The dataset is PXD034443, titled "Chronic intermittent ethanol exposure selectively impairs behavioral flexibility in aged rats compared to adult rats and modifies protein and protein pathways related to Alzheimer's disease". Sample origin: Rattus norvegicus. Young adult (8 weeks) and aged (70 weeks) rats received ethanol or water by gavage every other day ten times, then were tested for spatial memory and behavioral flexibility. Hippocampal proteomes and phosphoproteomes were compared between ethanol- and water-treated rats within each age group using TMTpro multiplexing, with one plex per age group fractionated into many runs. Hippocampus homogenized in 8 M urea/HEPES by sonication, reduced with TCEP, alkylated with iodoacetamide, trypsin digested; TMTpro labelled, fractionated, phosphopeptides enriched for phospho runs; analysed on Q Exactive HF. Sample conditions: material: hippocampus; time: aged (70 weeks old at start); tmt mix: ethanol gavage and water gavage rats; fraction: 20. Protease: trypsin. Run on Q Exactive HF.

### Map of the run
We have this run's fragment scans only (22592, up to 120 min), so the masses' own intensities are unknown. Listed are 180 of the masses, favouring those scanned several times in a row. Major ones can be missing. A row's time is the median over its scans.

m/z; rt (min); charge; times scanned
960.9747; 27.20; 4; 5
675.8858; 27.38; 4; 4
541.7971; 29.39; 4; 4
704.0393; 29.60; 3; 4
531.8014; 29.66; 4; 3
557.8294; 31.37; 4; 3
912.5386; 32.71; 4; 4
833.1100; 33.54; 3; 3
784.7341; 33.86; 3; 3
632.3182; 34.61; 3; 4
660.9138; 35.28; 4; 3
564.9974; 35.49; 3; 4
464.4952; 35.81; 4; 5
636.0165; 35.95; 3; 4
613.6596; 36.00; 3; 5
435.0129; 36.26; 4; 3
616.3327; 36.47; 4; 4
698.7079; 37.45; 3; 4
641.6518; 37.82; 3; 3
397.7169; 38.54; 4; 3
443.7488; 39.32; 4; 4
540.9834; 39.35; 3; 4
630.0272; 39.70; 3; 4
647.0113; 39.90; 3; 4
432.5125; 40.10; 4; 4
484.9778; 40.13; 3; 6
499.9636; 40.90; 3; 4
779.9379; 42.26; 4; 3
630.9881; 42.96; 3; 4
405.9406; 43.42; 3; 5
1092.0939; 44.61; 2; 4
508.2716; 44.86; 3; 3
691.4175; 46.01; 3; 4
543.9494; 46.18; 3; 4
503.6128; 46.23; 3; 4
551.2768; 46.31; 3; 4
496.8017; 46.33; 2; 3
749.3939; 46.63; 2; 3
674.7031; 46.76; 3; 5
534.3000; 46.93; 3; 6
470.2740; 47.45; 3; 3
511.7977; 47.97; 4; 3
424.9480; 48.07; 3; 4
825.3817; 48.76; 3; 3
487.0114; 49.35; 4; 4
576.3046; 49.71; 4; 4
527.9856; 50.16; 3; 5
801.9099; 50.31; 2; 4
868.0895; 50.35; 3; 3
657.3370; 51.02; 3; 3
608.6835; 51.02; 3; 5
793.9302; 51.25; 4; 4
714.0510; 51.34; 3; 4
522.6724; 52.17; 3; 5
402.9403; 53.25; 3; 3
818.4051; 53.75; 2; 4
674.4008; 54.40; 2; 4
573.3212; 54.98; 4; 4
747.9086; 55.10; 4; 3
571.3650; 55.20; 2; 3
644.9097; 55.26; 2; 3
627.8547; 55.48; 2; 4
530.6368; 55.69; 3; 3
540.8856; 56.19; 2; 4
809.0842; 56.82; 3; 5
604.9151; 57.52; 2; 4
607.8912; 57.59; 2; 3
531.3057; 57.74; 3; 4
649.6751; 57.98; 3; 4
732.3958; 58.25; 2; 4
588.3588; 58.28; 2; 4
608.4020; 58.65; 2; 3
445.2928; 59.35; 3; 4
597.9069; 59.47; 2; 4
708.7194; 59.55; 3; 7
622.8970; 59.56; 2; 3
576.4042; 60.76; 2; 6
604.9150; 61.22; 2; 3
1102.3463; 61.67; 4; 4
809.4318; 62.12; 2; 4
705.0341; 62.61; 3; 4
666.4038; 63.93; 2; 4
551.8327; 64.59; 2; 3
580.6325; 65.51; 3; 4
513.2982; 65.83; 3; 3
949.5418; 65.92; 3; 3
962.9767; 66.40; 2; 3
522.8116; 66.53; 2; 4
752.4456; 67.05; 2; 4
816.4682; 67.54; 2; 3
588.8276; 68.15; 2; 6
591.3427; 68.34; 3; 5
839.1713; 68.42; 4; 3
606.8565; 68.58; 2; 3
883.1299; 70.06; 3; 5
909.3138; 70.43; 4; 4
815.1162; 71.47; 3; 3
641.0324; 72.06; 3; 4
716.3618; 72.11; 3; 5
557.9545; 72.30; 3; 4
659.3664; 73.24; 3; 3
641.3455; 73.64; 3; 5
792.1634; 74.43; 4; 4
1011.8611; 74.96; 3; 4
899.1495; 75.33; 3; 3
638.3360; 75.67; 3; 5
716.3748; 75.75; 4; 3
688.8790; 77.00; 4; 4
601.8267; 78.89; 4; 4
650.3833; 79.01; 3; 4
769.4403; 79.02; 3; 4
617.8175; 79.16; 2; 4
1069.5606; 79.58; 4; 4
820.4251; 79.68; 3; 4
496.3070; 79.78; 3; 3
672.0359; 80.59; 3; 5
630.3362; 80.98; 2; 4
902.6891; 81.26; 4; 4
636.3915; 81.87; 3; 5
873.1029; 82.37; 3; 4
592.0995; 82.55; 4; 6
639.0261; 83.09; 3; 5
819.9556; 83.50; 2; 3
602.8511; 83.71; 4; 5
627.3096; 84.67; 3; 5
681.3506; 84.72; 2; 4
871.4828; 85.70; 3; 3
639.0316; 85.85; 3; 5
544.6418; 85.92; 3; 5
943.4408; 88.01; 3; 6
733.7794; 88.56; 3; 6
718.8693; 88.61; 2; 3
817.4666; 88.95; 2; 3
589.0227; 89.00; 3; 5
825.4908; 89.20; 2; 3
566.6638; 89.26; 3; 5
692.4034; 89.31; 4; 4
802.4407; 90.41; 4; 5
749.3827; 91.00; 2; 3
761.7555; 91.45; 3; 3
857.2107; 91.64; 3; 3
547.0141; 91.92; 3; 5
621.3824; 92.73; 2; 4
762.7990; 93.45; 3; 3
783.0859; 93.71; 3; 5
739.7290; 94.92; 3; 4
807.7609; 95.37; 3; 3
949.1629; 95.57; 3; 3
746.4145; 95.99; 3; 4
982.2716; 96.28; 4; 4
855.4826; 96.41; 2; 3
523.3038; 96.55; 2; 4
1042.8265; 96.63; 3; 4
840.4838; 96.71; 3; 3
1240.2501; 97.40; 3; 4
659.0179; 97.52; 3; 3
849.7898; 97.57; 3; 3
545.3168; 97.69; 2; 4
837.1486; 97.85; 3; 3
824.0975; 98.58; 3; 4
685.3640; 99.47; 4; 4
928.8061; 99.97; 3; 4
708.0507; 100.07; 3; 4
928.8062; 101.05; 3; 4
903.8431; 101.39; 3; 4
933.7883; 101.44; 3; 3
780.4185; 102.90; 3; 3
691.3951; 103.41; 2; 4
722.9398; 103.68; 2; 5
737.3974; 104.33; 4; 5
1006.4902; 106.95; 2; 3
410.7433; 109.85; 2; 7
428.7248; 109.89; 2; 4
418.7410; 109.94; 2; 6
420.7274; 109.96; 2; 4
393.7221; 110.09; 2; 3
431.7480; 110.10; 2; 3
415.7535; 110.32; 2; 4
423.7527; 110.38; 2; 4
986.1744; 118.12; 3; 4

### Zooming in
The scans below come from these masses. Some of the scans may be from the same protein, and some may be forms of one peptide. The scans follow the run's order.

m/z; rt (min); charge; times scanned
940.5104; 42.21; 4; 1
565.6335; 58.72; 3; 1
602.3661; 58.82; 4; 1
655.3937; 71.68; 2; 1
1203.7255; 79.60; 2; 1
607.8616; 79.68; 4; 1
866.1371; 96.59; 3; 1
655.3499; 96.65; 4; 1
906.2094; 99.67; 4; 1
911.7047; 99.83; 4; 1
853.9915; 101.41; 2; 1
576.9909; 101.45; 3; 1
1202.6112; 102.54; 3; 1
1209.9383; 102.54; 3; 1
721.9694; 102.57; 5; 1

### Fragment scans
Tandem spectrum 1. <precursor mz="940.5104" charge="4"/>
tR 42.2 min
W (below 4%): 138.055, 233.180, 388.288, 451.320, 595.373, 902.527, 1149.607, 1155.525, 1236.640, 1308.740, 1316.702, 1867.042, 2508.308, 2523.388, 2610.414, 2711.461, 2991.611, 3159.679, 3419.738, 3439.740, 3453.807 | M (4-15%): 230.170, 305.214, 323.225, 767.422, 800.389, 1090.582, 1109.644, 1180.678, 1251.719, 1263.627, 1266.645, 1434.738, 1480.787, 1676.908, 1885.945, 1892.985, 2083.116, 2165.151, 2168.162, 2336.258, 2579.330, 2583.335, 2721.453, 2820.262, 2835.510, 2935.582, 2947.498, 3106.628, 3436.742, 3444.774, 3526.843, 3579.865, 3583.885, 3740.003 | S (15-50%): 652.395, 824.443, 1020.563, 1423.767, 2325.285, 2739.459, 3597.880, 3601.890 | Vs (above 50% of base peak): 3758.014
Fragment annotation:
451.320,y1 +K[TMTpro]
595.373,y3 +GS
652.395,y4 +G
767.422,y5 +N[Deamidated]
824.443,y6 +G
1020.563,y8 +PV
1149.607,y9 +E
1236.640,y10 +S
1434.738,y12 +PT
1867.042,y13 +K[TMTpro]
2083.116,y15 +SE
2336.258,y18 +GPV
2508.308,y20 +GD
2579.330,y21 +A
1109.644,b5
1180.678,b6 +A
1251.719,b7 +A
1308.740,b8 +G
1423.767,b9 +D
1480.787,b10 +G
1676.908,b12 +PV
1892.985,b14 +SE
2325.285,b15 +K[TMTpro]
2523.388,b17 +PT
2610.414,b18 +S
2739.459,b19 +E
2935.582,b21 +PV
2165.151,y16-NH3
2721.453,b19-H2O
2711.461,a19
305.214,tag ion
Hits: {"[TMTpro]-GGK[TMTpro]EEAAGDGPVSEK[TMTpro]PTSEPVGN[Deamidated]GGSK[TMTpro]": "99%"}

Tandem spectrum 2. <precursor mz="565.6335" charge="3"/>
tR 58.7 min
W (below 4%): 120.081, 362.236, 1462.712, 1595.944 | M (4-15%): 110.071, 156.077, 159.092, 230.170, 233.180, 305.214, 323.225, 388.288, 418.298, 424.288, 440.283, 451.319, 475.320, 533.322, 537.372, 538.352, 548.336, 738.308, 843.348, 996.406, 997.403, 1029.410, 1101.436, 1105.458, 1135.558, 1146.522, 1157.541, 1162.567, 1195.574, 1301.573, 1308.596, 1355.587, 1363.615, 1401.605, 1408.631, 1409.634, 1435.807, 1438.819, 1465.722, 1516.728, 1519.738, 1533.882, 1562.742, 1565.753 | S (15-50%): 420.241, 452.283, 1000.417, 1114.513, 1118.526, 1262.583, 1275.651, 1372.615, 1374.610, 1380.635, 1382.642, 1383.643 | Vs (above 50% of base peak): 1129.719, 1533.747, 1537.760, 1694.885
Fragment annotation:
451.319,y1 +K[TMTpro]
538.352,y2 +S
1162.567,y7
1275.651,y8 +I
420.241,b1 +[TMTpro]-D
533.322,b2 +I
1157.541,b7
1694.885,p
159.092,immonium W
305.214,tag ion
Hits: {"[TMTpro]-DIAWTEDSK[TMTpro] with a sodium ion in place of a proton (+21.982 Da) (unlocalised)": "30%"}

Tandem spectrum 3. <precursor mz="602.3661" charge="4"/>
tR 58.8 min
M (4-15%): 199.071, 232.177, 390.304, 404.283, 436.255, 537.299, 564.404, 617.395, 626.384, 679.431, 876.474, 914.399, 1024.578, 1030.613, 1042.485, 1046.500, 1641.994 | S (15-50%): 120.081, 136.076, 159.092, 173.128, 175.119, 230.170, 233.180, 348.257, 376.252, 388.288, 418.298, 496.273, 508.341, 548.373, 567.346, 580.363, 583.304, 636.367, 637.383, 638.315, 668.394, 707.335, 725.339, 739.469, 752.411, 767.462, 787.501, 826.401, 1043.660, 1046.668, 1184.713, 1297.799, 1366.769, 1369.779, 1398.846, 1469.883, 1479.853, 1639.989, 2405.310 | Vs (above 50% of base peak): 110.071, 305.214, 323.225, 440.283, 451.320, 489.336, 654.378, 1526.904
Fragment annotation:
451.320,y1 +K[TMTpro]
508.341,y2 +G
637.383,y3 +E
752.411,y4 +D
1184.713,y5 +K[TMTpro]
1297.799,y6 +L
1398.846,y7 +T
1469.883,y8 +A
1526.904,y9 +G
1639.989,y10 +L
668.394,y13+++ +YSI
404.283,b1 +[TMTpro]-V
567.346,b2 +Y
654.378,b3 +S
767.462,b4 +I
636.367,b3-H2O
626.384,a3
739.469,a4
136.076,immonium Y
305.214,tag ion
Hits: {"[TMTpro]-VYSILGATLK[TMTpro]DEGK[TMTpro]": "99%"}

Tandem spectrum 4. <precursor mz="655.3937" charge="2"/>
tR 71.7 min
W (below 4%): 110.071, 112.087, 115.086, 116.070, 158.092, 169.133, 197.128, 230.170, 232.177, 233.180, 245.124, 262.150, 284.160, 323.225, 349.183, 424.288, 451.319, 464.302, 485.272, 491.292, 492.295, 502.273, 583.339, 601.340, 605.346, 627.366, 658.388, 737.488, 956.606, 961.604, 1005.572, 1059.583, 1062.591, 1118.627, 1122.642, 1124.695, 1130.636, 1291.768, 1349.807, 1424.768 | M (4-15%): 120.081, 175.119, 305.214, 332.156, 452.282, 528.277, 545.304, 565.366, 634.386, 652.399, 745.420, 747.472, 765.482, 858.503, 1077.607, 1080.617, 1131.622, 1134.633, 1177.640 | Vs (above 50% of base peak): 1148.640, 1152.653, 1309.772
Fragment annotation:
175.119,y1 +R
262.150,y2 +S
349.183,y3 +S
545.304,y5 +PV
658.388,y6 +I
745.420,y7 +S
858.503,y8 +I
452.282,b1 +[TMTpro]-F
565.366,b2 +I
652.399,b3 +S
765.482,b4 +I
961.604,b6 +PV
158.092,y1-NH3
245.124,y2-NH3
332.156,y3-NH3
528.277,y5-NH3
634.386,b3-H2O
747.472,b4-H2O
424.288,a1
737.488,a4
1309.772,p
284.160,internal PVS
112.087,immonium R-NH3
120.081,immonium F
305.214,tag ion
Hits: {"[TMTpro]-FISIPVSSR": "99%"}

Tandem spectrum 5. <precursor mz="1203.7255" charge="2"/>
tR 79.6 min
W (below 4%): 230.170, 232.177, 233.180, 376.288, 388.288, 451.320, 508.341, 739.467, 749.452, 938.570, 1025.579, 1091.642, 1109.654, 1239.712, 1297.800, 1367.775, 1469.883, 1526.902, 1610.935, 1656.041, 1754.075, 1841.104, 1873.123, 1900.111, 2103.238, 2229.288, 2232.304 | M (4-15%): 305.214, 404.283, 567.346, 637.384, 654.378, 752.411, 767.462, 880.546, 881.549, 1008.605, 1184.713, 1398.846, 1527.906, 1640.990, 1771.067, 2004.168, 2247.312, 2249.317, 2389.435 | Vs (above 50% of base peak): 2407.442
Same neutral mass as scan 3, in a different charge state, but 21 min later. The peaks in common include that scan's y2, y3, y4, y5, y6, y7, y8 and y9.
Fragment annotation:
451.320,y1 +K[TMTpro]
508.341,y2 +G
637.384,y3 +E
752.411,y4 +D
1184.713,y5 +K[TMTpro]
1297.800,y6 +L
1398.846,y7 +T
1469.883,y8 +A
1526.902,y9 +G
404.283,b1 +[TMTpro]-V
567.346,b2 +Y
654.378,b3 +S
767.462,b4 +I
880.546,b5 +L
1008.605,b7 +GA
1109.654,b8 +T
749.452,b4-H2O
1091.642,b8-H2O
376.288,a1
739.467,a4
305.214,tag ion
Hits: {"[TMTpro]-VYSILGATLK[TMTpro]DEGK[TMTpro]": "99%"}

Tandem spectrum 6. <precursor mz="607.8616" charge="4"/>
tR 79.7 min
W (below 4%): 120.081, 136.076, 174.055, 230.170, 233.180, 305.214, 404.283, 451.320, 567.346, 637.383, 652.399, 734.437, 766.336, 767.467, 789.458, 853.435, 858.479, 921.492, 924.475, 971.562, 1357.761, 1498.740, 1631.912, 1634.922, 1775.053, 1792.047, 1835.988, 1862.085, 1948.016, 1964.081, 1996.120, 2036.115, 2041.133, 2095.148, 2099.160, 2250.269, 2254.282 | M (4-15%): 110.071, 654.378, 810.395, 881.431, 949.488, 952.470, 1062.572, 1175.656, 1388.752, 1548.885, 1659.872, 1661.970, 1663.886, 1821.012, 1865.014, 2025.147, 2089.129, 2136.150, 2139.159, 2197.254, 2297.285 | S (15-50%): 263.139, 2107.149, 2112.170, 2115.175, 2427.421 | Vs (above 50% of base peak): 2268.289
Fragment annotation:
451.320,y1 +K[TMTpro]
637.383,y3 +EG
1548.885,y9
1661.970,y10 +L
1775.053,y11 +I
1862.085,y12 +S
2025.147,y13 +Y
404.283,b1 +[TMTpro]-V
567.346,b2 +Y
654.378,b3 +S
767.467,b4 +I
1792.047,b11
136.076,immonium Y
305.214,tag ion
Hits: {"[TMTpro]-VYSILGATLK[TMTpro]DEGK[TMTpro], carrying a sodium ion in place of a proton (+21.982 Da) at an undetermined site": "40%"}

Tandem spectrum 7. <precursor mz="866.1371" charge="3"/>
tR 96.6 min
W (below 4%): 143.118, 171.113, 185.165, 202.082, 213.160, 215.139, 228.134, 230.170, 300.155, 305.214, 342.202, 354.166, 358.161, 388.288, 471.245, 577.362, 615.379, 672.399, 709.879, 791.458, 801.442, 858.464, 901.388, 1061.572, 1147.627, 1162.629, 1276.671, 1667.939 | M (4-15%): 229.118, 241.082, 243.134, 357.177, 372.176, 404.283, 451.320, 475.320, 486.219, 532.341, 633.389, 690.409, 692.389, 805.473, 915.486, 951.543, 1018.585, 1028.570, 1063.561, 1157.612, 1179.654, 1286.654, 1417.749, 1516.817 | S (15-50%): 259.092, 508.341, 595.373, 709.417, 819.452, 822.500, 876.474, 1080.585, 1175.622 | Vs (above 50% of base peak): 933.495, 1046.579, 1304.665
Fragment annotation:
451.320,y1 +K[TMTpro]
508.341,y2 +G
595.373,y3 +S
709.417,y4 +N
822.500,y5 +L
951.543,y6 +E
1080.585,y7 +E
1179.654,y8 +V
404.283,b1 +[TMTpro]-V
475.320,b2 +A
532.341,b3 +G
633.389,b4 +T
690.409,b5 +G
819.452,b6 +E
876.474,b7 +G
933.495,b8 +G
1046.579,b9 +L
1175.622,b10 +E
1304.665,b11 +E
1417.749,b12 +L
1516.817,b13 +V
577.362,y3-H2O
692.389,y4-NH3
805.473,y5-NH3
1063.561,y7-NH3
1162.629,y8-NH3
615.379,b4-H2O
672.399,b5-H2O
801.442,b6-H2O
858.464,b7-H2O
915.486,b8-H2O
1028.570,b9-H2O
1157.612,b10-H2O
1286.654,b11-H2O
791.458,a6
1018.585,a9
1147.627,a10
1276.671,a11
143.118,internal GL-CO
171.113,internal GL
185.165,internal LV-CO
202.082,internal NS
213.160,internal LV
215.139,internal LE-CO
228.134,internal LN
229.118,internal VE
241.082,internal EE-H2O
243.134,internal LE
259.092,internal EE
300.155,internal GLE
342.202,internal ELV
354.166,internal LEE-H2O
357.177,internal ELN
358.161,internal VEE
372.176,internal LEE
471.245,internal EELV
486.219,internal EELN
305.214,tag ion
Hits: {"[TMTpro]-VAGTGEGGLEELVEELNSGK[TMTpro]": "99%"}

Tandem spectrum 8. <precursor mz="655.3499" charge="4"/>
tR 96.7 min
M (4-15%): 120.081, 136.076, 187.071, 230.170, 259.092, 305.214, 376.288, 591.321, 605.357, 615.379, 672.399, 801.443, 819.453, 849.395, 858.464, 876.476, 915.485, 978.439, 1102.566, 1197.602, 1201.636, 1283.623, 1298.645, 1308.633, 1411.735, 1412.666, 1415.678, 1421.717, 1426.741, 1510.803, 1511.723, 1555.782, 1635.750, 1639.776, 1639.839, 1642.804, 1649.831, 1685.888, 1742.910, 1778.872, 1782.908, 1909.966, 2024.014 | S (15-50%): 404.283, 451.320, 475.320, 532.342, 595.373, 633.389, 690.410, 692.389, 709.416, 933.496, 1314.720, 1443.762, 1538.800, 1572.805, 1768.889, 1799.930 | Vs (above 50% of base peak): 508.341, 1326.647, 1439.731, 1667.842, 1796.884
Relative to scan 7, this peptide measures about 21.98 Da heavier. The peaks in common include scan 7's b5, b6, b7, b8, y1, y2, y3 and y4. Shifted by that mass: that scan's b11 to 1326.647, b12 to 1439.731, b13 to 1538.800.
Fragment annotation:
451.320,y1 +K[TMTpro]
508.341,y2 +G
595.373,y3 +S
709.416,y4 +N
1443.762,y10
1572.805,y11 +E
1685.888,y12 +L
1742.910,y13 +G
1799.930,y14 +G
404.283,b1 +[TMTpro]-V
475.320,b2 +A
532.342,b3 +G
633.389,b4 +T
690.410,b5 +G
819.453,b6 +E
876.476,b7 +G
933.496,b8 +G
1326.647,b11 +LEE[Cation:Na]
1439.731,b12 +L
1538.800,b13 +V
1667.842,b14 +E
1796.884,b15 +E
1909.966,b16 +L
2024.014,b17 +N
692.389,y4-NH3
1426.741,y10-NH3
1555.782,y11-NH3
1782.908,y14-NH3
615.379,b4-H2O
672.399,b5-H2O
801.443,b6-H2O
858.464,b7-H2O
915.485,b8-H2O
1308.633,b11-H2O
1421.717,b12-H2O
1649.831,b14-H2O
1778.872,b15-H2O
376.288,a1
1298.645,a11
1411.735,a12
1510.803,a13
1639.839,a14
1768.889,a15
187.071,internal GE
259.092,internal EE
305.214,tag ion
Hits: {"[TMTpro]-VAGTGEGGLEELVEELNSGK[TMTpro] with a sodium ion in place of a proton (+21.982 Da) (unlocalised)": "90%"}

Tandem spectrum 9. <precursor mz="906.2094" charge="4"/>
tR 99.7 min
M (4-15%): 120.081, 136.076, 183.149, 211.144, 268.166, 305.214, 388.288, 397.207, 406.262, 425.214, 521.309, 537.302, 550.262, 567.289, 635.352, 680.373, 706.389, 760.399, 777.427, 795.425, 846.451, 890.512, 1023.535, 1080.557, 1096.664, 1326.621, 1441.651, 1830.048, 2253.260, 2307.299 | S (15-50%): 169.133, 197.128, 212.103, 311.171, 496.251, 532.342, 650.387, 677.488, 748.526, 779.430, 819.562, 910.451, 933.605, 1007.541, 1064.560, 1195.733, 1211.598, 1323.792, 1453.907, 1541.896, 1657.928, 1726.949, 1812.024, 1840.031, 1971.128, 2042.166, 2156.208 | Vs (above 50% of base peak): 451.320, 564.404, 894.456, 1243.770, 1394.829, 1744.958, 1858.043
Fragment annotation:
451.320,y1 +K[TMTpro]
564.404,y2 +L
677.488,y3 +I
748.526,y4 +A
819.562,y5 +A
933.605,y6 +N
1243.770,y9 +PNV
1453.907,y11 +PL
406.262,b1 +[TMTpro]-T
537.302,b2 +M
650.387,b3 +L
779.430,b4 +E
894.456,b5 +D
1007.541,b6 +L
1064.560,b7 +G
1211.598,b8 +M[Oxidation]
1326.621,b9 +D
1441.651,b10 +D
169.133,internal PV-CO
183.149,internal PL-CO
197.128,internal PV
211.144,internal PL
212.103,internal PN
311.171,internal PNV
425.214,internal PNVN
496.251,internal PNVNA
521.309,internal PLPNV
567.289,internal PNVNAA
635.352,internal PLPNVN
305.214,tag ion
Hits: {"[TMTpro]-TMLEDLGM[Oxidation]DDEGDDDPVPLPNVNAAILK[TMTpro]": "99%"}

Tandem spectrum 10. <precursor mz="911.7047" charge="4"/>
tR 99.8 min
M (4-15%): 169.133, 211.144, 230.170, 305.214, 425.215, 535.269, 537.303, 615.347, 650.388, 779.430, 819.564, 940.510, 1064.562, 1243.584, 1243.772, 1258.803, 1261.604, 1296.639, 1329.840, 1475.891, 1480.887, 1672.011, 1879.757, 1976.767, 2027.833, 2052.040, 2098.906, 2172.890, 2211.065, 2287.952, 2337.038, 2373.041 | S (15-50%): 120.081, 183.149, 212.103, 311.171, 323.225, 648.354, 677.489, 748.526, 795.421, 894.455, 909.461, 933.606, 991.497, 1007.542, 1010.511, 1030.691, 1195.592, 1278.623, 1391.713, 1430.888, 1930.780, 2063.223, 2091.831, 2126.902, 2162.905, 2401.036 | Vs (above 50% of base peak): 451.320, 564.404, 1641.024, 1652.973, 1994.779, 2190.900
Relative to scan 9, this peptide measures about 21.98 Da heavier. Recurring here: that scan's b7, y1, y2, y3, y4, y5, y6 and y9.
Fragment annotation:
451.320,y1 +K[TMTpro]
564.404,y2 +L
677.489,y3 +I
748.526,y4 +A
819.564,y5 +A
933.606,y6 +N
1243.772,y9 +PNV
537.303,b2 +[TMTpro]-TM
650.388,b3 +L
779.430,b4 +E
894.455,b5 +D
1007.542,b6 +L
1064.562,b7 +G
1879.757,b14
1994.779,b15 +D
2091.831,b16 +P
2190.900,b17 +V
2287.952,b18 +P
2401.036,b19 +L
1930.780,b15-CH4SO
1976.767,b15-H2O
2027.833,b16-CH4SO
2126.902,b17-CH4SO
2172.890,b17-H2O
2337.038,b19-CH4SO
2162.905,a17
2373.041,a19
183.149,internal PL-CO
211.144,internal PL
212.103,internal PN
311.171,internal PNV
425.215,internal PNVN
305.214,tag ion
Hits: {"[TMTpro]-TMLEDLGM[Oxidation]DDEGDDDPVPLPNVNAAILK[TMTpro] + a sodium ion in place of a proton (+21.982 Da) (site open)": "85%"}

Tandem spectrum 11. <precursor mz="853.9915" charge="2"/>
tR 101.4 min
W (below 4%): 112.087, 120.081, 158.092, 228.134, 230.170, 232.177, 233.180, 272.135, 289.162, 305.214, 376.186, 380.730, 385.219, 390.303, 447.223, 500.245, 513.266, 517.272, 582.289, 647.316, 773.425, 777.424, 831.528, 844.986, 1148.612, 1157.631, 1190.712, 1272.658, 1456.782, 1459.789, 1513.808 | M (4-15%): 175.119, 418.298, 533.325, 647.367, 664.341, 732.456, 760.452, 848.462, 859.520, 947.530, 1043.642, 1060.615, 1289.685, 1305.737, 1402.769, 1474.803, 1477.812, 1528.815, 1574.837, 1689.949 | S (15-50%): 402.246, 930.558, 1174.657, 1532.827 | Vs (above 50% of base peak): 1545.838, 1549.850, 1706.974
Fragment annotation:
175.119,y1 +R
289.162,y2 +N
402.246,y3 +I
517.272,y4 +D
664.341,y5 +F
777.424,y6 +I
848.462,y7 +A
947.530,y8 +V
1060.615,y9 +L
1174.657,y10 +N
1289.685,y11 +D
418.298,b1 +[TMTpro]-L
533.325,b2 +D
647.367,b3 +N
760.452,b4 +L
859.520,b5 +V
930.558,b6 +A
1043.642,b7 +I
1190.712,b8 +F
1305.737,b9 +D
158.092,y1-NH3
272.135,y2-NH3
385.219,y3-NH3
500.245,y4-NH3
647.316,y5-NH3
1157.631,y10-NH3
1272.658,y11-NH3
390.303,a1
732.456,a4
831.528,a5
844.986,p-H2O++
1706.974,p
376.186,internal IFD
447.223,internal AIFD
112.087,immonium R-NH3
120.081,immonium F
305.214,tag ion
Hits: {"[TMTpro]-LDNLVAIFDINR": "99%"}

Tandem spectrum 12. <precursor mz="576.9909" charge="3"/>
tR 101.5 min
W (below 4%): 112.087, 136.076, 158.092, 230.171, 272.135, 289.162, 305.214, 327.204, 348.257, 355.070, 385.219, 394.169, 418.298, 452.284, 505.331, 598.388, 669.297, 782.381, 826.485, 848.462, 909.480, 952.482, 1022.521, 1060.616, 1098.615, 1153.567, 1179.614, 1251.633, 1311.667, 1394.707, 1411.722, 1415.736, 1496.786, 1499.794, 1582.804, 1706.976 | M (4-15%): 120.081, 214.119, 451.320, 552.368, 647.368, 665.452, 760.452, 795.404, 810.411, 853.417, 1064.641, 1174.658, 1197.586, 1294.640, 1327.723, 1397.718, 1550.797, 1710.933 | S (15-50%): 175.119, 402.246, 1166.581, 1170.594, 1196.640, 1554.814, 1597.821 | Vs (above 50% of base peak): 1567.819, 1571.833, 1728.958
Against scan 11, the neutral mass is about 21.98 Da heavier. The peaks in common include that scan's b1, y1, y2, y3, y7, y9 and y10. Shifted by that mass: that scan's b9 to 1327.723, y11 to 1311.667.
Fragment annotation:
175.119,y1 +R
289.162,y2 +N
402.246,y3 +I
848.462,y7
1060.616,y9 +LV
1174.658,y10 +N
1311.667,y11 +D[Cation:Na]
418.298,b1 +[TMTpro]-L
1327.723,b9
158.092,y1-NH3
272.135,y2-NH3
385.219,y3-NH3
1294.640,y11-NH3
1728.958,p
112.087,immonium R-NH3
120.081,immonium F
305.214,tag ion
Hits: {"[TMTpro]-LDNLVAIFDINR and a sodium ion in place of a proton (+21.982 Da), position not fixed by the fragments": "90%"}

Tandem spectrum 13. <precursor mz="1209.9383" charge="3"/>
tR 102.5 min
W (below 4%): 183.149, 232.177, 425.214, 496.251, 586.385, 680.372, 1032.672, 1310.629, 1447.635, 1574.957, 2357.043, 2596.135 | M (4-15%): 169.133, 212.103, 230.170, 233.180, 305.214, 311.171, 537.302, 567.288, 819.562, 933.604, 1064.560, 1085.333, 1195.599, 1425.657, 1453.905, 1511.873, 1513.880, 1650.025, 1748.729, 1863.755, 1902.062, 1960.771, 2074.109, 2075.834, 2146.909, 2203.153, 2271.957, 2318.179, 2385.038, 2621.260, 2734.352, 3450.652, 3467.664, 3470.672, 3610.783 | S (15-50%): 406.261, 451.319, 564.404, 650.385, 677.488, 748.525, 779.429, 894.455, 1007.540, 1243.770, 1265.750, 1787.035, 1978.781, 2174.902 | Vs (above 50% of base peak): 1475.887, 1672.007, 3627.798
Compared with scan 10, the neutral mass is about 16.00 Da lighter. Recurring here: scan 10's b7, y1, y2, y3, y4, y5, y6 and y9. Shifted by that mass: scan 10's b15 to 1978.781, b16 to 2075.834, b17 to 2174.902, b18 to 2271.957, b19 to 2385.038.
Fragment annotation:
451.319,y1 +K[TMTpro]
564.404,y2 +L
677.488,y3 +I
748.525,y4 +A
819.562,y5 +A
933.604,y6 +N
1032.672,y7 +V
1243.770,y9 +PN
1453.905,y11 +PL
1650.025,y13 +PV
1787.035,y14 +D[Cation:Na]
1902.062,y15 +D
2074.109,y17 +GD
2203.153,y18 +E
2318.179,y19 +D
2621.260,y22 +GMD
2734.352,y23 +L
406.261,b1 +[TMTpro]-T
537.302,b2 +M
650.385,b3 +L
779.429,b4 +E
894.455,b5 +D
1007.540,b6 +L
1064.560,b7 +G
1195.599,b8 +M
1310.629,b9 +D
1425.657,b10 +D
1978.781,b15
2075.834,b16 +P
2174.902,b17 +V
2271.957,b18 +P
2385.038,b19 +L
2596.135,b21 +PN
1960.771,b15-H2O
2146.909,a17
2357.043,a19
3627.798,p
212.103,internal PN
311.171,internal PNV
425.214,internal PNVN
496.251,internal PNVNA
567.288,internal PNVNAA
305.214,tag ion
Hits: {"[TMTpro]-TMLEDLGMDDEGDDDPVPLPNVNAAILK[TMTpro], carrying a sodium ion in place of a proton (+21.982 Da) at an undetermined site": "90%"}

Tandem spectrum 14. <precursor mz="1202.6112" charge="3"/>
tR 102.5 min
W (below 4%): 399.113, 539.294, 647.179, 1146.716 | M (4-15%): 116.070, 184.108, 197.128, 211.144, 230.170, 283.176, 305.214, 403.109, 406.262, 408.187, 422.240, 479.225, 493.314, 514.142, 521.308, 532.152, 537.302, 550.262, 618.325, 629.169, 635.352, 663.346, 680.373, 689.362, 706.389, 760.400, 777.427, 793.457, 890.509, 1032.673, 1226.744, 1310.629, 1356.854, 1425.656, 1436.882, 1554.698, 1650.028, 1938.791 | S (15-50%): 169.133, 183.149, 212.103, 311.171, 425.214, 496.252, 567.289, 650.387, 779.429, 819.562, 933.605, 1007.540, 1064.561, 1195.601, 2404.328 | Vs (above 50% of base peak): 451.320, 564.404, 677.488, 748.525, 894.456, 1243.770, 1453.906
Against scan 9, this peptide measures about 16.00 Da lighter. Shared peaks include that scan's y1, y2, y3, y4, y5, y6, y9 and y11. Moved by the same mass: scan 9's b8 to 1195.601, b9 to 1310.629, b10 to 1425.656.
Fragment annotation:
451.320,y1 +K[TMTpro]
564.404,y2 +L
677.488,y3 +I
748.525,y4 +A
819.562,y5 +A
933.605,y6 +N
1032.673,y7 +V
1146.716,y8 +N
1243.770,y9 +P
1356.854,y10 +L
1453.906,y11 +P
1650.028,y13 +PV
406.262,b1 +[TMTpro]-T
537.302,b2 +M
650.387,b3 +L
779.429,b4 +E
894.456,b5 +D
1007.540,b6 +L
1064.561,b7 +G
1195.601,b8 +M
1310.629,b9 +D
1425.656,b10 +D
1554.698,b11 +E
1226.744,y9-NH3
1436.882,y11-NH3
1938.791,b15-H2O
169.133,internal PV-CO
183.149,internal PL-CO
184.108,internal PN-CO
197.128,internal PV
211.144,internal PL
212.103,internal PN
311.171,internal PNV
403.109,internal GDDD
422.240,internal PLPN
425.214,internal PNVN
496.252,internal PNVNA
521.308,internal PLPNV
567.289,internal PNVNAA
635.352,internal PLPNVN
305.214,tag ion
Hits: {"[TMTpro]-TMLEDLGMDDEGDDDPVPLPNVNAAILK[TMTpro]": "99%"}

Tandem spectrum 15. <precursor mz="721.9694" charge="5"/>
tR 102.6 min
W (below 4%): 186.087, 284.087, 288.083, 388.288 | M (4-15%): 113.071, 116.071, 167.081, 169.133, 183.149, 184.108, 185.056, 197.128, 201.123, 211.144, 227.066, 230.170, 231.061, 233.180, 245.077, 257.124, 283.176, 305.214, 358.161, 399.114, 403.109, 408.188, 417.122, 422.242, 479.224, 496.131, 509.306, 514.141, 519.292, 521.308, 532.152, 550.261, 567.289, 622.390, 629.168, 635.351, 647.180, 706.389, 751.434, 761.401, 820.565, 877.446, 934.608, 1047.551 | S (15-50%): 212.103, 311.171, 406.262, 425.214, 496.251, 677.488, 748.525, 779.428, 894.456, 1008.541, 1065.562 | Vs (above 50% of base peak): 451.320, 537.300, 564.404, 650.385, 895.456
Same neutral mass as scan 14, in a different charge state and at about the same time. Shared peaks include that scan's b2, b3, b4, b5, y1, y2, y3 and y4.
Fragment annotation:
451.320,y1 +K[TMTpro]
564.404,y2 +L
677.488,y3 +I
748.525,y4 +A
622.390,y9++
406.262,b1 +[TMTpro]-T
537.300,b2 +M
650.385,b3 +L
779.428,b4 +E
894.456,b5 +D
519.292,b2-H2O
509.306,a2
751.434,a4
169.133,internal PV-CO
183.149,internal PL-CO
184.108,internal PN-CO
186.087,internal NA
197.128,internal PV
211.144,internal PL
212.103,internal PN
227.066,internal ED-H2O
231.061,internal DD
245.077,internal ED
257.124,internal NAA
288.083,internal GDD
311.171,internal PNV
358.161,internal LED
403.109,internal GDDD
422.242,internal PLPN
425.214,internal PNVN
496.251,internal PNVNA
521.308,internal PLPNV
567.289,internal PNVNAA
635.351,internal PLPNVN
305.214,tag ion
Hits: {"[TMTpro]-TMLEDLGMDDEGDDDPVPLPNVNAAILK[TMTpro]": "90%"}

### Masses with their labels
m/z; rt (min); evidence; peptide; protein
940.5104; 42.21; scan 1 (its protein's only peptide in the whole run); [TMTpro]-GGK[TMTpro]EEAAGDGPVSEK[TMTpro]PTSEPVGN[Deamidated]GGSK[TMTpro]; Otud7b (rests on one peptide)
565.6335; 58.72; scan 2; [TMTpro]-DIAWTEDSK[TMTpro] and a sodium ion in place of a proton (+21.982 Da), position not fixed by the fragments (only a guess); Wdr1, if the peptide is right
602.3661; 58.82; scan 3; [TMTpro]-VYSILGATLK[TMTpro]DEGK[TMTpro]; Wdr1
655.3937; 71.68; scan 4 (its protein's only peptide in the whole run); [TMTpro]-FISIPVSSR; Mfsd4a (rests on one peptide)
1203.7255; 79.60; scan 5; [TMTpro]-VYSILGATLK[TMTpro]DEGK[TMTpro]; Wdr1
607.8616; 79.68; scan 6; [TMTpro]-VYSILGATLK[TMTpro]DEGK[TMTpro] with a sodium ion in place of a proton (+21.982 Da) (unlocalised) (only a guess); Wdr1, if the peptide is right
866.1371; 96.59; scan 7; [TMTpro]-VAGTGEGGLEELVEELNSGK[TMTpro]; Dbnl
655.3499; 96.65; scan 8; [TMTpro]-VAGTGEGGLEELVEELNSGK[TMTpro] and a sodium ion in place of a proton (+21.982 Da), position not fixed by the fragments; Dbnl
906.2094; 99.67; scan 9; [TMTpro]-TMLEDLGM[Oxidation]DDEGDDDPVPLPNVNAAILK[TMTpro]; Skp1
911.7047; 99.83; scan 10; [TMTpro]-TMLEDLGM[Oxidation]DDEGDDDPVPLPNVNAAILK[TMTpro] and a sodium ion in place of a proton (+21.982 Da), position not fixed by the fragments; Skp1
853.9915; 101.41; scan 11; [TMTpro]-LDNLVAIFDINR; Tkt
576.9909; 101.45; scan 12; [TMTpro]-LDNLVAIFDINR and a sodium ion in place of a proton (+21.982 Da), position not fixed by the fragments; Tkt
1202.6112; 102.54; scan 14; [TMTpro]-TMLEDLGMDDEGDDDPVPLPNVNAAILK[TMTpro]; Skp1
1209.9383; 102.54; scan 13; [TMTpro]-TMLEDLGMDDEGDDDPVPLPNVNAAILK[TMTpro], carrying a sodium ion in place of a proton (+21.982 Da) at an undetermined site; Skp1
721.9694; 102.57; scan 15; [TMTpro]-TMLEDLGMDDEGDDDPVPLPNVNAAILK[TMTpro]; Skp1